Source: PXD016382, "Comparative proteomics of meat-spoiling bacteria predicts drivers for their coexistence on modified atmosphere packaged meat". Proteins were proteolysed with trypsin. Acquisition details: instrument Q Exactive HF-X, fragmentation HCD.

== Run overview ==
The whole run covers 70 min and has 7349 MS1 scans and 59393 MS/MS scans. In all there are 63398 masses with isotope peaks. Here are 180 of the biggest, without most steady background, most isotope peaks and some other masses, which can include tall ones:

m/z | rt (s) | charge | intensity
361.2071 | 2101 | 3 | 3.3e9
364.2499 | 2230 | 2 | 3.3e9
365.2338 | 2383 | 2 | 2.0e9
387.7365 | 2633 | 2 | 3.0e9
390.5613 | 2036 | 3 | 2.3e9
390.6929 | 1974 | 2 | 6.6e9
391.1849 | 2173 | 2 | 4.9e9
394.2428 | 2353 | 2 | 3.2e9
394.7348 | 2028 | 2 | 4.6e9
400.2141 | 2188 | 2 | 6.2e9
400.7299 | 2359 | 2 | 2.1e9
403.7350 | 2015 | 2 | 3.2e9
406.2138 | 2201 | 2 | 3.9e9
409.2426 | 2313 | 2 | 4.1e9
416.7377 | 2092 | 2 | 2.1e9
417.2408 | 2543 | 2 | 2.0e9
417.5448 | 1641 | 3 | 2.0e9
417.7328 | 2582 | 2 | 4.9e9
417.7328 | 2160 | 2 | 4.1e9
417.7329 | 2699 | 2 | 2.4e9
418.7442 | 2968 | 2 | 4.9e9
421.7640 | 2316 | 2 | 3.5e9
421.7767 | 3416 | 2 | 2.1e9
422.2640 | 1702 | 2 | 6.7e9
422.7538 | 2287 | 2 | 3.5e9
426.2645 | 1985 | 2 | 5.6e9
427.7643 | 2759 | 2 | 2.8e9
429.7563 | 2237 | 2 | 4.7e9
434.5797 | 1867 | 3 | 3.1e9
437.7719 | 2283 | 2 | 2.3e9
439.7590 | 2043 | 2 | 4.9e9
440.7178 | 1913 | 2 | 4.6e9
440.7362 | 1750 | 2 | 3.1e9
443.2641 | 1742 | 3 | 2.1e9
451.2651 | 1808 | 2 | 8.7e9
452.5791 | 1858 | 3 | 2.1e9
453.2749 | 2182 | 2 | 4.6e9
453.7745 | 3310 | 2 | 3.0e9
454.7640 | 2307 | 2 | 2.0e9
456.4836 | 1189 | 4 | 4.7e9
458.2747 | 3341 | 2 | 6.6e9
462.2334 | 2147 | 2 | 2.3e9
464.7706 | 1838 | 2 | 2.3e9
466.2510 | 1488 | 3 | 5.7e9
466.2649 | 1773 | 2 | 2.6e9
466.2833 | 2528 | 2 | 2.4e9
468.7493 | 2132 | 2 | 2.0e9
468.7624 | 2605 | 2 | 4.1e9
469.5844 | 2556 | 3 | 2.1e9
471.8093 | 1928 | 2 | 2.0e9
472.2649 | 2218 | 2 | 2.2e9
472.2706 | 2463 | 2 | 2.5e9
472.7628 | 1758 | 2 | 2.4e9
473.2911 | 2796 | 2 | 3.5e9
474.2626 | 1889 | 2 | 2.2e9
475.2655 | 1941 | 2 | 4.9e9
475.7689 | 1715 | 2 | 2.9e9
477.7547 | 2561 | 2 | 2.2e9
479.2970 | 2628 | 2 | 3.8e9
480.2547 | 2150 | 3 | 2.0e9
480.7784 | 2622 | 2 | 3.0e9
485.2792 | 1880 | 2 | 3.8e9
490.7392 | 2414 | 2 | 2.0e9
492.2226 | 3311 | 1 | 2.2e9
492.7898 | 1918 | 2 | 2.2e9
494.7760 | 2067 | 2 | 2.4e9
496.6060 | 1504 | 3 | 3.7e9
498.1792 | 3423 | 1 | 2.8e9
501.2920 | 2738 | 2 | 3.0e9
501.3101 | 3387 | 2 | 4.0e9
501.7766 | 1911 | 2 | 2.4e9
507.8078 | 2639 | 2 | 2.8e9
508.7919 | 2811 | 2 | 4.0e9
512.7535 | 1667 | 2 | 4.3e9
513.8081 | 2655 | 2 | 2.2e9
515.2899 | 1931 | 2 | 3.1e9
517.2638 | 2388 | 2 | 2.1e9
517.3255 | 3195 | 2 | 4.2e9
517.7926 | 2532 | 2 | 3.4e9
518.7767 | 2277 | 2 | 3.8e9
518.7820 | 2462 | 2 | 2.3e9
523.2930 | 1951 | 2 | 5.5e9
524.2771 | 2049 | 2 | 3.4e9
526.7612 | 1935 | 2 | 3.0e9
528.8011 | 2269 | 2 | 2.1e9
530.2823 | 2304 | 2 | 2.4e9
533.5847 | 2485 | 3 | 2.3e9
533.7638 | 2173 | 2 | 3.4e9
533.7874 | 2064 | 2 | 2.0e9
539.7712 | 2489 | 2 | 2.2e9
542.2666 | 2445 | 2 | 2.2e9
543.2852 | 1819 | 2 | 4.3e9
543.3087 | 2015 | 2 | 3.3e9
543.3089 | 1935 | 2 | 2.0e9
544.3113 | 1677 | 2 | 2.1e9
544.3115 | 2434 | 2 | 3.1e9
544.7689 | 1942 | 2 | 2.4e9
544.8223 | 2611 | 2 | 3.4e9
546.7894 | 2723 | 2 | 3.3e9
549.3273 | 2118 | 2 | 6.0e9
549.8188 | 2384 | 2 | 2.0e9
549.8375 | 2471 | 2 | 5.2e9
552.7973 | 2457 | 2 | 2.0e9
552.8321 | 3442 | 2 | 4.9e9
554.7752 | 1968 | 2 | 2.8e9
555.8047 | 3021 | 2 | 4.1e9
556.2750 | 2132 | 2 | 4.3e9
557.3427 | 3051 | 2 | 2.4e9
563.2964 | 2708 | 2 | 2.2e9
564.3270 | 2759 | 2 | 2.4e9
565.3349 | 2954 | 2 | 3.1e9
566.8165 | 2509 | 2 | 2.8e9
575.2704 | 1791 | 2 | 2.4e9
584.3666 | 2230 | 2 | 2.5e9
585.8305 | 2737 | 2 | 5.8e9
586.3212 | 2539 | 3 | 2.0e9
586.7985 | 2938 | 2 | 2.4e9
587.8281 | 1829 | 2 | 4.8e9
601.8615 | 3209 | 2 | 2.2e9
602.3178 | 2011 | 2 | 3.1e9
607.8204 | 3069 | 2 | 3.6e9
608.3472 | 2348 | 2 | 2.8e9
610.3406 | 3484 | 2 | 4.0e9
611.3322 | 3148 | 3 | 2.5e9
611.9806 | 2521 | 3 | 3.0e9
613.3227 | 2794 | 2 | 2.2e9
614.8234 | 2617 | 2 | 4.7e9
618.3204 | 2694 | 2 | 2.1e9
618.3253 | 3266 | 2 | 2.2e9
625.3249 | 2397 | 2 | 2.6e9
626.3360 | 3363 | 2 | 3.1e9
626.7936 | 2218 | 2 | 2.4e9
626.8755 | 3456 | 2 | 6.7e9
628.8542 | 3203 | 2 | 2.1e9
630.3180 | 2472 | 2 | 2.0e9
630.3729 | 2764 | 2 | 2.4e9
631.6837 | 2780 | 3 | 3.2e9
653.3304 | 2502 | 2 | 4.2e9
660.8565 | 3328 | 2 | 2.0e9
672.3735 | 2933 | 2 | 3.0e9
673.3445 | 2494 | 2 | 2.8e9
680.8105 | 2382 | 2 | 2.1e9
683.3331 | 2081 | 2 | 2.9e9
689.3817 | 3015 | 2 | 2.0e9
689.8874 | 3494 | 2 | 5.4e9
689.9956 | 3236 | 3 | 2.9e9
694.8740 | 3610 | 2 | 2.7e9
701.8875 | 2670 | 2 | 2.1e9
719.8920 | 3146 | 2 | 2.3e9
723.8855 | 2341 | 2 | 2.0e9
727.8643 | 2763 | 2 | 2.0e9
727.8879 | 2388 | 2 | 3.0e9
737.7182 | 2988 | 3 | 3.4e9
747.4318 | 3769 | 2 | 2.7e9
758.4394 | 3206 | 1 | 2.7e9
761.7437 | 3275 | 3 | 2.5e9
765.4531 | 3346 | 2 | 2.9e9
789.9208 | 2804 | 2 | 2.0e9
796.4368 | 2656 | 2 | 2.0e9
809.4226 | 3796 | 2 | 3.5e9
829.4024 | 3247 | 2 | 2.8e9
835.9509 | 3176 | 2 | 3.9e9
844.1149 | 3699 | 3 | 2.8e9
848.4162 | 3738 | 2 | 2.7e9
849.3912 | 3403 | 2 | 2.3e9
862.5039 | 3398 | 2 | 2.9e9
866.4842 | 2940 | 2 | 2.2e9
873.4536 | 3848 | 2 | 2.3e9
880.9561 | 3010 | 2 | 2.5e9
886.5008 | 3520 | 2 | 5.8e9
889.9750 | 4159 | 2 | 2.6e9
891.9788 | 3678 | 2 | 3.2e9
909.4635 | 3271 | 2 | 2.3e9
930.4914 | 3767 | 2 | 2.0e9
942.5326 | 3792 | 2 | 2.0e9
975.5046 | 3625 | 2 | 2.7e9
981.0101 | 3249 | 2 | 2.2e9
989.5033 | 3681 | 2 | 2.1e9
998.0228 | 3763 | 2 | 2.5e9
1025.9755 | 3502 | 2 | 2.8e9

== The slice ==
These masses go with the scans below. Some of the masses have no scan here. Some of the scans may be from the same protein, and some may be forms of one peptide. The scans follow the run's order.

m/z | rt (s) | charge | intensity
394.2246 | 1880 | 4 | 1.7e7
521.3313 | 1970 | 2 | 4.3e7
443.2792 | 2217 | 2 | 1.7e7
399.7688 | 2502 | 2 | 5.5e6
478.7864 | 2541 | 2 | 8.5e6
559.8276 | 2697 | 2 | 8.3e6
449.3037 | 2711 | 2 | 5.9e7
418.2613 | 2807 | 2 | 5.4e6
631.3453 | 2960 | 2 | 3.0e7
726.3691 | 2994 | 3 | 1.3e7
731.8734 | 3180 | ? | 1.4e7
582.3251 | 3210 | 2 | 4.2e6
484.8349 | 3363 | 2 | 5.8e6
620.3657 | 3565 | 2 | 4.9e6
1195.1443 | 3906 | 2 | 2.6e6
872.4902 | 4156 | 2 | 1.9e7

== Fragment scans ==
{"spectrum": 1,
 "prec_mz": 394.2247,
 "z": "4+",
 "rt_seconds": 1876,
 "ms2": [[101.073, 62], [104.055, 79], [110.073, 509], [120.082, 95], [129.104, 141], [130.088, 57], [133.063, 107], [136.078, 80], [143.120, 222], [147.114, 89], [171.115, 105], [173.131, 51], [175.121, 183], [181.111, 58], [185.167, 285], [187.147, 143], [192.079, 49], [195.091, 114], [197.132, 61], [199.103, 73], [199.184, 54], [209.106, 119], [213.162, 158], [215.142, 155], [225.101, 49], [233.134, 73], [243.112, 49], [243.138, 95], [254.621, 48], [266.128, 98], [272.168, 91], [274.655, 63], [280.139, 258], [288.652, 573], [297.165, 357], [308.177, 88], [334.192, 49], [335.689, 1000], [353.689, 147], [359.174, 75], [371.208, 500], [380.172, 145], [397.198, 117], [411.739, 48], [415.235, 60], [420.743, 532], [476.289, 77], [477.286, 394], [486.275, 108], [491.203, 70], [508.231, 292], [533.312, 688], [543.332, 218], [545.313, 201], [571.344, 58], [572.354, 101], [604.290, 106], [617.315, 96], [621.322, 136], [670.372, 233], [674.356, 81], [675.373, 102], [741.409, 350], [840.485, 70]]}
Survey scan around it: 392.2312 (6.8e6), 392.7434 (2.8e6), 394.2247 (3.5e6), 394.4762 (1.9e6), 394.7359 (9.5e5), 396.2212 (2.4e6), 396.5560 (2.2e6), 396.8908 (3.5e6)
Hits:
1. AGHNQLIVAHGSTLR (99%)
Marked peaks:
175.121	y1 +R
476.289	y4 +STL
533.312	y5 +G
670.372	y6 +H
335.689	y6^2
741.409	y7 +A
371.208	y7^2
840.485	y8 +V
420.743	y8^2
477.286	y9^2 +I
266.128	b3 +AGH
380.172	b4 +N
508.231	b5 +Q
254.621	b5^2
621.322	b6 +L
411.739	y8-H2O^2
491.203	b5-NH3
604.290	b6-NH3
101.073	a2
143.120	VA-CO internal
171.115	VA internal
181.111	AH-CO internal
185.167	IV-CO internal
187.147	TL-CO internal
195.091	GH internal
197.132	TL-H2O internal
209.106	AH internal
213.162	IV internal
215.142	TL internal
243.112	NQ internal
308.177	VAH internal
110.073	immonium H

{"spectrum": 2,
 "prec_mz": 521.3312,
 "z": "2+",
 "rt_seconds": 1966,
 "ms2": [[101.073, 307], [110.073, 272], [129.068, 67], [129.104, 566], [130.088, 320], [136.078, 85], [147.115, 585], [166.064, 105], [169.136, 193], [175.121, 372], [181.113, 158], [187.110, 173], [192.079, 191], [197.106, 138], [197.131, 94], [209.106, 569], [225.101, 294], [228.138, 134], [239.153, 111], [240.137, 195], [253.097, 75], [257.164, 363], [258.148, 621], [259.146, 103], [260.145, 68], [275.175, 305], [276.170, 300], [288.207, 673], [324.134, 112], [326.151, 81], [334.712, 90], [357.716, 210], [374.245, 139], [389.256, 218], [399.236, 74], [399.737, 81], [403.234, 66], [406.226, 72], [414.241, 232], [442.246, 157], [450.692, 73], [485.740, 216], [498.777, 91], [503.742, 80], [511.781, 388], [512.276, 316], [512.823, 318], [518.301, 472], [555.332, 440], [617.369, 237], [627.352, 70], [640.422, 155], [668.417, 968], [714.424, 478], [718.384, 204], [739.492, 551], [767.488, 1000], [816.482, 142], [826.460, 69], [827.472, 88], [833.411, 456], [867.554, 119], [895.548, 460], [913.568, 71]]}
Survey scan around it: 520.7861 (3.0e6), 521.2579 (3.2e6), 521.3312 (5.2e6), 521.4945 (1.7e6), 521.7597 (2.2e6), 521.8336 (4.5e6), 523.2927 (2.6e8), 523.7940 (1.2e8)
Hits:
1. RVGEILVQK (99%)
Marked peaks:
147.115	y1 +K
275.175	y2 +Q
374.245	y3 +V
442.246	b4
555.332	b5 +I
668.417	b6 +L
334.712	b6^2
767.488	b7 +V
895.548	b8 +Q
129.104	y1-H2O
130.088	y1-NH3
257.164	y2-H2O
258.148	y2-NH3
239.153	b2-NH3
640.422	a6
739.492	a7
867.554	a8
512.823	prec-NH3^2
101.073	immonium Q

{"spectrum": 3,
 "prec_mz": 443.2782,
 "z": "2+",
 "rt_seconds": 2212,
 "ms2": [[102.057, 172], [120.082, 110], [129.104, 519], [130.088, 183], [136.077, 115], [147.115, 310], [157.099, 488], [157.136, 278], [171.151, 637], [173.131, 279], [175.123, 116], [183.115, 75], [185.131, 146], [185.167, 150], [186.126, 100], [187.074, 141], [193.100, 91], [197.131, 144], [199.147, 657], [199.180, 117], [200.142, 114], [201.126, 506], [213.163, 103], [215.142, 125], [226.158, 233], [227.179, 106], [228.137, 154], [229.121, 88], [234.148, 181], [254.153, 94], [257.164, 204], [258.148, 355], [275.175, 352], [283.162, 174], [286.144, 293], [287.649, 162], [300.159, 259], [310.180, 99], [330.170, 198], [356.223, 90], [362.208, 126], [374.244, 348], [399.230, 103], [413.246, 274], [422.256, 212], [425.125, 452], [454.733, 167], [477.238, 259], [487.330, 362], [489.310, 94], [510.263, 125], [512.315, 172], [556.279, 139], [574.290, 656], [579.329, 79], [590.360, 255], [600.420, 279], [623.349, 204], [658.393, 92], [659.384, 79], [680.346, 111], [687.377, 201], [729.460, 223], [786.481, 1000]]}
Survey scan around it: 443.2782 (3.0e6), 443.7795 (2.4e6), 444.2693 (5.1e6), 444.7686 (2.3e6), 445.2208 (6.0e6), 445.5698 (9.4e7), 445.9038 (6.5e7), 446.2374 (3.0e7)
Against scan 2, this peptide measures about 156.11 Da lighter. The peaks in common include that scan's y1, y2 and y3. Shifted by that mass: scan 2's b4 to 286.144 (b3 here), b5 to 399.230 (b4 here), b6 to 512.315 (b5 here).
Hits:
1. VGEILVQK (99%)
Marked peaks:
147.115	y1 +K
275.175	y2 +Q
374.244	y3 +V
487.330	y4 +L
600.420	y5 +I
729.460	y6 +E
786.481	y7 +G
157.099	b2 +VG
286.144	b3 +E
399.230	b4 +I
512.315	b5 +L
130.088	y1-NH3
257.164	y2-H2O
129.104	a2
258.148	a3
300.159	GEI internal
356.223	EIL internal
413.246	GEIL internal
102.057	immonium E

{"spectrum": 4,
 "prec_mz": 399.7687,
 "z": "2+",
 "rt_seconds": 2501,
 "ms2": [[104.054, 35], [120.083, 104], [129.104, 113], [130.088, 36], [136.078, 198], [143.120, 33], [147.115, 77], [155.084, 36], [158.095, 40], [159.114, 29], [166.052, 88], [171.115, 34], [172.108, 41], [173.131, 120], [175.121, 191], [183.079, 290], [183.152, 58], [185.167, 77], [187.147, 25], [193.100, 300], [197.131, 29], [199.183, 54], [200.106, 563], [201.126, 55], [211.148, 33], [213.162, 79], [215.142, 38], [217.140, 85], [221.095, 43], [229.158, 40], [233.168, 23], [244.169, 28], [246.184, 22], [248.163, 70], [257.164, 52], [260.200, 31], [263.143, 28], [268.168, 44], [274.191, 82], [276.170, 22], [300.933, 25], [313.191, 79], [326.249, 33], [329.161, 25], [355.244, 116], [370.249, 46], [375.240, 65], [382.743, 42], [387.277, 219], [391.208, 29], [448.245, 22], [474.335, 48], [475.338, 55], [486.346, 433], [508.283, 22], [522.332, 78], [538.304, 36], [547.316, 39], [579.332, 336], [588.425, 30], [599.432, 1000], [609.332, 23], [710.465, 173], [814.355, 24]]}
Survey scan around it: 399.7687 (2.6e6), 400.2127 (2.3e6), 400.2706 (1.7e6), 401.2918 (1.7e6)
Hits:
1. AQLVLVR (99%)
Marked peaks:
175.121	y1 +R
274.191	y2 +V
387.277	y3 +L
486.346	y4 +V
599.432	y5 +L
200.106	b2 +AQ
313.191	b3 +L
158.095	y1-NH3
257.164	y2-NH3
370.249	y3-NH3
710.465	y6-NH3
183.079	b2-NH3
172.108	a2
185.167	LV-CO internal
213.162	LV internal
326.249	LVL internal

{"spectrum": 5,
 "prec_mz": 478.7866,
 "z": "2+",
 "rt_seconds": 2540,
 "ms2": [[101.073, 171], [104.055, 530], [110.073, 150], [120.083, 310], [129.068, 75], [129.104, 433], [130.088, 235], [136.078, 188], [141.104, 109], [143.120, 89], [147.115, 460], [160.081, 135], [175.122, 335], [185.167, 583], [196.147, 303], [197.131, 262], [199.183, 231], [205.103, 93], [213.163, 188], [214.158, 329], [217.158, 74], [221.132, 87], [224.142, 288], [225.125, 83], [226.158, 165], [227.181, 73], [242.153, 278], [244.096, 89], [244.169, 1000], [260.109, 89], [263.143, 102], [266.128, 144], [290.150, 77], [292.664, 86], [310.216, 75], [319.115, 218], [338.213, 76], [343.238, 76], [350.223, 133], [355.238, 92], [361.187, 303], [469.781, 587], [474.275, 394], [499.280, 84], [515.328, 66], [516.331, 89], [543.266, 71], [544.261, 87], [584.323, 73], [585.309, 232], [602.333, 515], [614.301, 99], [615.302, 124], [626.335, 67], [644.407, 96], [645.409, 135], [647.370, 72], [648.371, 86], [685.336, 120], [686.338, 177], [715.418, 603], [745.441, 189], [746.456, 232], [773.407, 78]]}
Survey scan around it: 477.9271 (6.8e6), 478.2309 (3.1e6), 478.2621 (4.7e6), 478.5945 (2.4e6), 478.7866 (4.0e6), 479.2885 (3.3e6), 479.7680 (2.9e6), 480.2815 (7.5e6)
Hits:
1. QLIQLADR (99%)
Marked peaks:
175.122	y1 +R
290.150	y2 +D
361.187	y3 +A
474.275	y4 +L
602.333	y5 +Q
715.418	y6 +I
242.153	b2 +QL
355.238	b3 +I
584.323	y5-H2O
585.309	y5-NH3
292.664	y5-H2O^2
224.142	b2-H2O
225.125	b2-NH3
338.213	b3-NH3
101.073	a1
214.158	a2
469.781	prec-H2O^2
Probably co-isolated: RADEAAAVMGLTPK [z=3] - y1 147.115, y2 244.169, y5 515.328, b6 614.301, b7 685.336, y7 745.441

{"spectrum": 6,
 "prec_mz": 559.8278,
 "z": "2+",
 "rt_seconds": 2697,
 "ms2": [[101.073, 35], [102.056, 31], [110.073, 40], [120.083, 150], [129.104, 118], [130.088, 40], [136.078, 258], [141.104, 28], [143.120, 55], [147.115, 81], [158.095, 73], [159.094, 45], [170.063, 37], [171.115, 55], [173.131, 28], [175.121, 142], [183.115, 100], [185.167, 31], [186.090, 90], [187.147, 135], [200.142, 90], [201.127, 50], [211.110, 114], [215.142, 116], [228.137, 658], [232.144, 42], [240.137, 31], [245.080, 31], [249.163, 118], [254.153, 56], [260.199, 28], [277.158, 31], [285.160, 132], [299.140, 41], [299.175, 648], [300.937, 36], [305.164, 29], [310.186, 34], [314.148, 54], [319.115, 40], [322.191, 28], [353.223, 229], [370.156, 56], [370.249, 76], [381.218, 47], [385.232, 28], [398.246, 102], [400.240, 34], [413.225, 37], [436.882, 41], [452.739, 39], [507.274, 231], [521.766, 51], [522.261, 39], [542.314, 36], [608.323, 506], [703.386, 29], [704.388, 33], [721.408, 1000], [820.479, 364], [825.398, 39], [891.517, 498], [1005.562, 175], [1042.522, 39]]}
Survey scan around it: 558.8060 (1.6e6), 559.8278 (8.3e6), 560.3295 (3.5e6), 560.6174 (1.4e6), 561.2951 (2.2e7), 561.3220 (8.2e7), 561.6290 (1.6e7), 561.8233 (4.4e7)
Hits:
1. INAVLTGQFR (99%)
Marked peaks:
175.121	y1 +R
322.191	y2 +F
507.274	y4 +GQ
608.323	y5 +T
721.408	y6 +L
820.479	y7 +V
891.517	y8 +A
1005.562	y9 +N
228.137	b2 +IN
299.175	b3 +A
398.246	b4 +V
158.095	y1-NH3
305.164	y2-NH3
704.388	y6-NH3
211.110	b2-NH3
381.218	b4-NH3
200.142	a2
370.249	a4
143.120	AV-CO internal
171.115	AV internal
186.090	NA internal
187.147	LT-CO internal
215.142	LT internal
285.160	NAV internal
101.073	immonium Q
120.083	immonium F

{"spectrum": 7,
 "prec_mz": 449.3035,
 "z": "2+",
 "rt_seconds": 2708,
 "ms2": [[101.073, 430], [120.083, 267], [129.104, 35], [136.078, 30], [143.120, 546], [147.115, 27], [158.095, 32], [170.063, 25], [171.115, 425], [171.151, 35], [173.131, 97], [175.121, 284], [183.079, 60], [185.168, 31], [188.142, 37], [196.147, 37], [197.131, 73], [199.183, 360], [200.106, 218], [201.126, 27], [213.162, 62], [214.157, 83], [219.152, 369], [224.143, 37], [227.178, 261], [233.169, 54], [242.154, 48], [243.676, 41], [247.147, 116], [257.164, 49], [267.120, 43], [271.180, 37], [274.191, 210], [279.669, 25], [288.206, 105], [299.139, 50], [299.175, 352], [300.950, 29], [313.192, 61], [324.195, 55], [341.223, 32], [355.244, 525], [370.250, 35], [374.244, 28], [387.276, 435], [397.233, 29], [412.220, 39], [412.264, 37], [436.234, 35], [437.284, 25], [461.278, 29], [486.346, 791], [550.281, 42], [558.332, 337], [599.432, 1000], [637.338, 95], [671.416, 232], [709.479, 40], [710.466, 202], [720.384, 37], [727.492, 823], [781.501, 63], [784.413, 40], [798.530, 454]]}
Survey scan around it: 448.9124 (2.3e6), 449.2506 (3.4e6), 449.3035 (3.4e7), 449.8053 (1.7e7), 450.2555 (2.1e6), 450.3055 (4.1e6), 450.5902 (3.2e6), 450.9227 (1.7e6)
Against scan 4, the neutral mass is about 99.07 Da heavier. Recurring here: that scan's y1, y2, y3, y4 and y5. Moved by the same mass: that scan's b2 to 299.175 (b3 here), b3 to 412.264 (b4 here).
Hits:
1. VAQLVLVR (99%)
Marked peaks:
175.121	y1 +R
274.191	y2 +V
387.276	y3 +L
486.346	y4 +V
243.676	y4^2
599.432	y5 +L
727.492	y6 +Q
798.530	y7 +A
171.115	b2 +VA
299.175	b3 +Q
412.264	b4 +L
158.095	y1-NH3
257.164	y2-NH3
370.250	y3-NH3
710.466	y6-NH3
781.501	y7-NH3
143.120	a2
271.180	a3
185.168	LV-CO internal
200.106	AQ internal
213.162	LV internal
214.157	QL-CO internal
242.154	QL internal
313.192	AQL internal
341.223	QLV internal
101.073	immonium Q
Probably co-isolated: IIIPSNLK [z=2] - y1 147.115, b2 227.178, y3 374.244, y4 461.278, y5 558.332, y6 671.416

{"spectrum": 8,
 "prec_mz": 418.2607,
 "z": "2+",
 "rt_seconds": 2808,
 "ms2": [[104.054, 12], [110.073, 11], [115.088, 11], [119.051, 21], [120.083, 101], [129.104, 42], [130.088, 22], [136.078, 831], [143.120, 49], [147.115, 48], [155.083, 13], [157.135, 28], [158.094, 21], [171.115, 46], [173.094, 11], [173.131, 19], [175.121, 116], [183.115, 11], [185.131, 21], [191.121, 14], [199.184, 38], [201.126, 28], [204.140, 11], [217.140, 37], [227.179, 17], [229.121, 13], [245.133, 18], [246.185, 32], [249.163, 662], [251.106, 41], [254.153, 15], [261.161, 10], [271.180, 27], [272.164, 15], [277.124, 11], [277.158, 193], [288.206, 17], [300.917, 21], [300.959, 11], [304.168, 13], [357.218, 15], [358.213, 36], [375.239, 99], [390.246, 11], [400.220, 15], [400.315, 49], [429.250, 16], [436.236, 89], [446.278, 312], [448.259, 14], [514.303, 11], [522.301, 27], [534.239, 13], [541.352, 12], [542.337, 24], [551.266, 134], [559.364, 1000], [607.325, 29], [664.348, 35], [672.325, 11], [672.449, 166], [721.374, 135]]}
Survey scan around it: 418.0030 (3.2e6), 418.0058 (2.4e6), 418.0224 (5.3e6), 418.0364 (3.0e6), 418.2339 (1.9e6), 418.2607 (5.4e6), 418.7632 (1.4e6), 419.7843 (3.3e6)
Hits:
1. YLLASLR (95%)
Marked peaks:
175.121	y1 +R
288.206	y2 +L
375.239	y3 +S
446.278	y4 +A
559.364	y5 +L
672.449	y6 +L
277.158	b2 +YL
390.246	b3 +L
158.094	y1-NH3
271.180	y2-NH3
358.213	y3-NH3
429.250	y4-NH3
541.352	y5-H2O
542.337	y5-NH3
249.163	a2
157.135	LA-CO internal
173.131	SL-CO internal
183.115	SL-H2O internal
185.131	LA internal
199.184	LL-CO internal
201.126	SL internal
227.179	LL internal
254.153	LAS-H2O internal
272.164	LAS internal
136.078	immonium Y

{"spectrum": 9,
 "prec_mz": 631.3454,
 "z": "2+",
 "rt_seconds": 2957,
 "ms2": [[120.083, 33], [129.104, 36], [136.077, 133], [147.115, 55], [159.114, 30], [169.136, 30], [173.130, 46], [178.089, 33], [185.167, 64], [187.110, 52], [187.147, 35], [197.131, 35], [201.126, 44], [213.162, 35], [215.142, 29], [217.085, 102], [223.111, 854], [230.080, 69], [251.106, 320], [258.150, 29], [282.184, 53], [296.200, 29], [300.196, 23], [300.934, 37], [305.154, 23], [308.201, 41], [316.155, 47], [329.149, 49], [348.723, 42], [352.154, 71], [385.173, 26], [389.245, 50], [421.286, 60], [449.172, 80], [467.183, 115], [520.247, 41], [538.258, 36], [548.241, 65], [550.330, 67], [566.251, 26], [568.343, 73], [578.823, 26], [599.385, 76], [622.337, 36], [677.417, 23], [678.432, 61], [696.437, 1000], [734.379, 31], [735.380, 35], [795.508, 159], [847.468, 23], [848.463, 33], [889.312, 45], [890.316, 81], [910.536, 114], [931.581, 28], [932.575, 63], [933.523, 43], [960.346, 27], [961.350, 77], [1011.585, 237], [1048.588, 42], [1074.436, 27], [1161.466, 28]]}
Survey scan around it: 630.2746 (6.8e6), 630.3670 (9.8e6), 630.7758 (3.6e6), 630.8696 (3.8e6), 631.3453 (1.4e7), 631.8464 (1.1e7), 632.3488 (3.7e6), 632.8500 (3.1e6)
Hits:
1. SYTDVPPLLEK (99%)
Marked peaks:
147.115	y1 +K
389.245	y3 +LE
599.385	y5 +PL
300.196	y5^2
696.437	y6 +P
348.723	y6^2
795.508	y7 +V
910.536	y8 +D
1011.585	y9 +T
251.106	b2 +SY
352.154	b3 +T
467.183	b4 +D
566.251	b5 +V
129.104	y1-H2O
258.150	y2-H2O
678.432	y6-H2O
578.823	y10-H2O^2
449.172	b4-H2O
548.241	b5-H2O
223.111	a2
538.258	a5
622.337	prec-H2O^2
169.136	VP-CO internal
197.131	VP internal
217.085	TD internal
308.201	PPL internal
316.155	TDV internal
421.286	PPLL internal
550.330	PPLLE internal
136.077	immonium Y

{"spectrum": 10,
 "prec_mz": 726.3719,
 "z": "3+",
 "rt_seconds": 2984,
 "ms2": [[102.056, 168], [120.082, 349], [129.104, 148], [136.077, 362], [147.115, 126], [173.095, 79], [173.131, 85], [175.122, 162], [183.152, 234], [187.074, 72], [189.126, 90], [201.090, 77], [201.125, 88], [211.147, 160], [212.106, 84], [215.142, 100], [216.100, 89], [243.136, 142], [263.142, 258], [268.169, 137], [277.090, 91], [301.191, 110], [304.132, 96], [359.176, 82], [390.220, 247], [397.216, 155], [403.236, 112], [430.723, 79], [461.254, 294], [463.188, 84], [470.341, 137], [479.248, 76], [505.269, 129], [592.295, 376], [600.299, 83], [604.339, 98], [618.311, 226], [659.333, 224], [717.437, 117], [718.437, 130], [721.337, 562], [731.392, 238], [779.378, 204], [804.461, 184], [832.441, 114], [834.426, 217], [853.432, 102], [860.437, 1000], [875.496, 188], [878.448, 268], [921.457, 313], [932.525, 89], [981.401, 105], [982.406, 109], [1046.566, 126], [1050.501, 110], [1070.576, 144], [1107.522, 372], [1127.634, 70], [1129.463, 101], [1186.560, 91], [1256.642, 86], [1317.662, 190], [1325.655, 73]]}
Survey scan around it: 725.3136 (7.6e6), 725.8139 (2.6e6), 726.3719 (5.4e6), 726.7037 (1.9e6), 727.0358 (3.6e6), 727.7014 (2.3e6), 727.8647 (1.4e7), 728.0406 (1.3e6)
Hits:
1. RYPNSIEPLGESLEMASQR (99%)
Marked peaks:
175.122	y1 +R
461.254	y4 +ASQ
592.295	y5 +M
721.337	y6 +E
834.426	y7 +L
921.457	y8 +S
1050.501	y9 +E
1107.522	y10 +G
1317.662	y12 +PL
659.333	y12^2
618.311	b5
731.392	b6 +I
860.437	b7 +E
430.723	b7^2
479.248	b8^2 +P
1070.576	b9 +L
1256.642	b11 +GE
600.299	b5-H2O
1325.655	b12-H2O
832.441	a7
173.131	SI-CO internal
183.152	PL-CO internal
187.074	GE internal
201.125	SI internal
211.147	PL internal
212.106	PN internal
215.142	IE-CO internal
216.100	SQ internal
243.136	IE internal
268.169	PLG internal
397.216	EPLG internal
102.056	immonium E
136.077	immonium Y

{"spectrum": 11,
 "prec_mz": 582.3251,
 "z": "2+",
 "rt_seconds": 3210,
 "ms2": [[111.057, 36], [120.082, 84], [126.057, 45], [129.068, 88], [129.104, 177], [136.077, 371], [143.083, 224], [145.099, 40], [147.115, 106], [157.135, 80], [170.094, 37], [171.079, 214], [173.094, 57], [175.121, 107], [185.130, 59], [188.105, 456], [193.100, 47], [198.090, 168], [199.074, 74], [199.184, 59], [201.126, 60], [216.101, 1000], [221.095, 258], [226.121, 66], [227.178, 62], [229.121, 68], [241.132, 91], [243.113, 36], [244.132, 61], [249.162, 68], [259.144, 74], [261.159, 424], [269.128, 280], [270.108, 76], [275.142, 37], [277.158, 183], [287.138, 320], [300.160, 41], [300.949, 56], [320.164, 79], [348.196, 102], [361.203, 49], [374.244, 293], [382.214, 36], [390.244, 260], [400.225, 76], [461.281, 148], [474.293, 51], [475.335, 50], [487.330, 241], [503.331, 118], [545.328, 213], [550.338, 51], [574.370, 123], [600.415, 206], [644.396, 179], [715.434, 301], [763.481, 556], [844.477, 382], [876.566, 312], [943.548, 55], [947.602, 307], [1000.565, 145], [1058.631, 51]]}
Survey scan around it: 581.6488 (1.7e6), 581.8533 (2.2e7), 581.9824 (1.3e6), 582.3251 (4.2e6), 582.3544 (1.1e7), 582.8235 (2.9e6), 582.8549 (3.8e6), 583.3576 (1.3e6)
Hits:
1. YGVEAVALWR (90%)
Marked peaks:
175.121	y1 +R
361.203	y2 +W
474.293	y3 +L
545.328	y4 +A
644.396	y5 +V
715.434	y6 +A
844.477	y7 +E
943.548	y8 +V
1000.565	y9 +G
221.095	b2 +YG
320.164	b3 +V
193.100	a2
300.160	VEA internal
136.077	immonium Y
Probably co-isolated: NTAIYLLINK [z=2] - y1 147.115, b2 216.101, y2 261.159, b3 287.138, y3 374.244, b4 400.225, y4 487.330, y5 600.415, y6 763.481, y7 876.566, y8 947.602

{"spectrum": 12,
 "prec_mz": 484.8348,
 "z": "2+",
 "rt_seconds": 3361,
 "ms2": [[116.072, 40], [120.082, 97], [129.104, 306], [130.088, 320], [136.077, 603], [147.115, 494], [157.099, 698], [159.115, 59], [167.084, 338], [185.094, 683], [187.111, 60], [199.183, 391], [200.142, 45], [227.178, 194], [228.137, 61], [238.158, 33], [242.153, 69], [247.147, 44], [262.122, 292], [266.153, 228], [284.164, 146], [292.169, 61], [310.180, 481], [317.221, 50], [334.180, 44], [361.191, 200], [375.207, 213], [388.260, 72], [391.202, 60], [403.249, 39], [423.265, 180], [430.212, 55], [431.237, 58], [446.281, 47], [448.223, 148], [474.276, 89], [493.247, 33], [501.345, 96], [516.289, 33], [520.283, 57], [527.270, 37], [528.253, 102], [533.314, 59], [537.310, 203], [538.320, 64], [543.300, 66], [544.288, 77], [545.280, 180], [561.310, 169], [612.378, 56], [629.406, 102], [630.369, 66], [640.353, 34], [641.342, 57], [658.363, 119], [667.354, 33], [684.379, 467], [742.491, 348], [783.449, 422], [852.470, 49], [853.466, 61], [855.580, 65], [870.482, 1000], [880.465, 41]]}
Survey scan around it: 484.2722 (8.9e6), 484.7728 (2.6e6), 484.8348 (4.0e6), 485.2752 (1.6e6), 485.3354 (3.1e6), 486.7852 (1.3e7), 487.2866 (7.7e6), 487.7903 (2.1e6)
Hits:
1. LLLQIAGLK (99%)
Marked peaks:
147.115	y1 +K
317.221	y3 +GL
388.260	y4 +A
501.345	y5 +I
629.406	y6 +Q
742.491	y7 +L
855.580	y8 +L
227.178	b2 +LL
129.104	y1-H2O
130.088	y1-NH3
612.378	y6-NH3
199.183	a2

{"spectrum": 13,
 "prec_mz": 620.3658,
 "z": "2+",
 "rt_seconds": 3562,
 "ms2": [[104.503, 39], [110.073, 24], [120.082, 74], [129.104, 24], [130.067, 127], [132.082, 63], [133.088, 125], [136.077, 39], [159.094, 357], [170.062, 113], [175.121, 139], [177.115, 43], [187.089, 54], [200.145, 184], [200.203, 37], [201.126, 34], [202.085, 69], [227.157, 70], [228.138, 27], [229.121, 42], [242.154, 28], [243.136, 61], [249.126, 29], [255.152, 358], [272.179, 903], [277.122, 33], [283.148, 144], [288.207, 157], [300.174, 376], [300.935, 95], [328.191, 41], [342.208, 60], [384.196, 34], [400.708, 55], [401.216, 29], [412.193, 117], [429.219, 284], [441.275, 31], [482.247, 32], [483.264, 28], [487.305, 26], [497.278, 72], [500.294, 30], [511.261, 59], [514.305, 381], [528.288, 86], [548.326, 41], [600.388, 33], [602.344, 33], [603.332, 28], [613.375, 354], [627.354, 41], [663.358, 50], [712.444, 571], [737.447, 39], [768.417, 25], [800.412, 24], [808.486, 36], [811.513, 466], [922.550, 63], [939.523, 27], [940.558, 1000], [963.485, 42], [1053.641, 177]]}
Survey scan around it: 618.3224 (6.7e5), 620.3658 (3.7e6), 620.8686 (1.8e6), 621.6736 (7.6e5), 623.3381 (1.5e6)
Hits:
1. WLEVVVPELR (99%)
Marked peaks:
175.121	y1 +R
288.207	y2 +L
514.305	y4 +PE
613.375	y5 +V
712.444	y6 +V
811.513	y7 +V
940.558	y8 +E
1053.641	y9 +L
300.174	b2 +WL
429.219	b3 +E
528.288	b4 +V
627.354	b5 +V
497.278	y4-NH3
922.550	y8-H2O
272.179	a2
500.294	a4
201.126	EV-CO internal
229.121	EV internal
243.136	LE internal
328.191	EVV internal
342.208	LEV internal
441.275	LEVV internal
159.094	immonium W

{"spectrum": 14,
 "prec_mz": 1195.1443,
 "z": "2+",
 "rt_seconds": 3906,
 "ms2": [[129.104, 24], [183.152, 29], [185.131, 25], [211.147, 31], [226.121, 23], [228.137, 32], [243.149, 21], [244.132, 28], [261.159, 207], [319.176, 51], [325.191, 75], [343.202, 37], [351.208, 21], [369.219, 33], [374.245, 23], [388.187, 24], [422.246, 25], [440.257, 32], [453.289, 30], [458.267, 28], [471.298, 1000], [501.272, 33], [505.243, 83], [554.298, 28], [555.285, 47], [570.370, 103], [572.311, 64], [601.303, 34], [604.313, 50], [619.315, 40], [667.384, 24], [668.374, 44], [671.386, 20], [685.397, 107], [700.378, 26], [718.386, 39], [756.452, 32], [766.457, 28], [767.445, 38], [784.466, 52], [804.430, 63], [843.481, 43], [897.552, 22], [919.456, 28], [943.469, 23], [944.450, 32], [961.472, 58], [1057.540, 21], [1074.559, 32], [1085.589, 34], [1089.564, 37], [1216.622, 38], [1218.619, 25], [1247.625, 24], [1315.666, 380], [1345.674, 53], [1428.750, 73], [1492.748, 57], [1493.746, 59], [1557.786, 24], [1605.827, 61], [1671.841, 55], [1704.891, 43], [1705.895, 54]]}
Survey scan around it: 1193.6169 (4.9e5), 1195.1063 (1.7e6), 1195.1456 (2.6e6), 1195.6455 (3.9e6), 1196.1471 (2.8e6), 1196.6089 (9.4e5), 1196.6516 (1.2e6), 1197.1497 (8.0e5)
Hits:
1. AITTANIVLFEMNQSWVPINK (99%)
Marked peaks:
261.159	y2 +NK
374.245	y3 +I
471.298	y4 +P
570.370	y5 +V
756.452	y6 +W
843.481	y7 +S
1085.589	y9 +NQ
1216.622	y10 +M
1345.674	y11 +E
1492.748	y12 +F
1605.827	y13 +L
1704.891	y14 +V
185.131	b2 +AI
458.267	b5 +TTA
572.311	b6 +N
685.397	b7 +I
784.466	b8 +V
897.552	b9 +L
129.104	y1-H2O
243.149	y2-H2O
244.132	y2-NH3
453.289	y4-H2O
369.219	b4-H2O
440.257	b5-H2O
554.298	b6-H2O
555.285	b6-NH3
667.384	b7-H2O
668.374	b7-NH3
766.457	b8-H2O
767.445	b8-NH3
183.152	PI-CO internal
211.147	PI internal
228.137	NI internal
325.191	PIN internal
388.187	TTAN internal
1493.746	y12 iso1
1705.895	y14 iso1
Probably co-isolated: AGLTEFVNELPEGLDSIVGESGR [z=2] - y3 319.176, b4 343.202, y5 505.243, y6 604.313, b6 619.315, b7 718.386, y8 804.430, y9 919.456, b9 961.472, b10 1074.559, y11 1089.564, y12 1218.619, y13 1315.666, y14 1428.750, y15 1557.786, y16 1671.841

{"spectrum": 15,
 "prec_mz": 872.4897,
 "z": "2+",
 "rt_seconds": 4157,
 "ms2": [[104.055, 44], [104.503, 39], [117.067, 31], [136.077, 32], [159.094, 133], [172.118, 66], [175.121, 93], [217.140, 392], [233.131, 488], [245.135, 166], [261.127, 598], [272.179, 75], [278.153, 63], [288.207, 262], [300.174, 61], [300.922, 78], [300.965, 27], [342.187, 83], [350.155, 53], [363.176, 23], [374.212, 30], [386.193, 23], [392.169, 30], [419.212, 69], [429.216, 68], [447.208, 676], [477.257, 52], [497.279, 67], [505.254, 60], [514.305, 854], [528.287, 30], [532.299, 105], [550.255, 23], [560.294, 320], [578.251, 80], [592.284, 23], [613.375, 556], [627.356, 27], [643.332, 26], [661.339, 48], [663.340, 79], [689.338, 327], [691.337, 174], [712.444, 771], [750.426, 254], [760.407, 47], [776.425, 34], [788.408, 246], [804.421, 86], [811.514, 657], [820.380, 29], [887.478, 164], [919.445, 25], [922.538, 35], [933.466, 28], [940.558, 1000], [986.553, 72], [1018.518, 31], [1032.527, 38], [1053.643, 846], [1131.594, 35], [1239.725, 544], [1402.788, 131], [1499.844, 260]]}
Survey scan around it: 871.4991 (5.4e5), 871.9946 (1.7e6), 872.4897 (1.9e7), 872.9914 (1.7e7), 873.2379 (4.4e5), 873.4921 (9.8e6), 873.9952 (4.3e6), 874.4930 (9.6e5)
Relative to scan 13, this peptide measures about 504.25 Da heavier. The peaks in common include scan 13's y1, y2, y4, y5, y6, y7, y8 and y9. Shifted by that mass: that scan's b2 to 804.421 (b6 here), b3 to 933.466 (b7 here), b4 to 1032.527 (b8 here).
Hits:
1. MLPYWLEVVVPELR (99%)
Marked peaks:
175.121	y1 +R
288.207	y2 +L
514.305	y4 +PE
613.375	y5 +V
712.444	y6 +V
811.514	y7 +V
940.558	y8 +E
1053.643	y9 +L
1239.725	y10 +W
1402.788	y11 +Y
1499.844	y12 +P
750.426	y12^2
245.135	b2 +ML
342.187	b3 +P
505.254	b4 +Y
691.337	b5 +W
804.421	b6 +L
933.466	b7 +E
1032.527	b8 +V
497.279	y4-NH3
217.140	a2
477.257	a4
663.340	a5
776.425	a6
233.131	PY-CO internal
261.127	PY internal
272.179	WL-CO internal
300.174	WL internal
350.155	YW internal
374.212	LPY internal
429.216	WLE internal
447.208	PYW internal
528.287	WLEV internal
560.294	LPYW internal
592.284	YWLE internal
689.338	PYWLE internal
788.408	PYWLEV internal
104.055	immonium M
136.077	immonium Y
159.094	immonium W

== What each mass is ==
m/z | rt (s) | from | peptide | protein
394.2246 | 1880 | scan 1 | AGHNQLIVAHGSTLR | gpmA
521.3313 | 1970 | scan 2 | RVGEILVQK | gpmA
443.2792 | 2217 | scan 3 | VGEILVQK | gpmA
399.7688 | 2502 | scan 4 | AQLVLVR | gpmA
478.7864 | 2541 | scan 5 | QLIQLADR | DNA polymerase III subunit delta (A0ABM9V654)
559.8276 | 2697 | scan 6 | INAVLTGQFR | DNA polymerase III subunit delta (A0ABM9V654)
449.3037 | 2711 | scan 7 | VAQLVLVR | gpmA
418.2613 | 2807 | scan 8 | YLLASLR | DNA polymerase III subunit delta (A0ABM9V654)
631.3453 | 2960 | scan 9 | SYTDVPPLLEK | gpmA
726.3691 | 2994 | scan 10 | RYPNSIEPLGESLEMASQR | gpmA
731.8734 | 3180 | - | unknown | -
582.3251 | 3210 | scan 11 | YGVEAVALWR | gpmA
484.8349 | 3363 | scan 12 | LLLQIAGLK | DNA polymerase III subunit delta (A0ABM9V654)
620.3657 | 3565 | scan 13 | WLEVVVPELR | gpmA
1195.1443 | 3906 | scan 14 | AITTANIVLFEMNQSWVPINK | gpmA
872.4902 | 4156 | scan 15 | MLPYWLEVVVPELR | gpmA

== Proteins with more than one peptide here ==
- Scans 1, 2, 3, 4, 7, 9, 10, 11, 13, 14 and 15: 11 peptides of 2,3-bisphosphoglycerate-dependent phosphoglycerate mutase (gpmA, A0ABP2AZX5). These scans cover residues 2-9, 39-47, 62-82, 106-115, 117-127 and 133-180 of its 224 residues.
- Scans 5, 6, 8 and 12: 4 peptides of DNA polymerase III subunit delta (C122C_1365, A0ABM9V654). These scans cover residues 38-45, 249-267 and 294-300 of its 333 residues.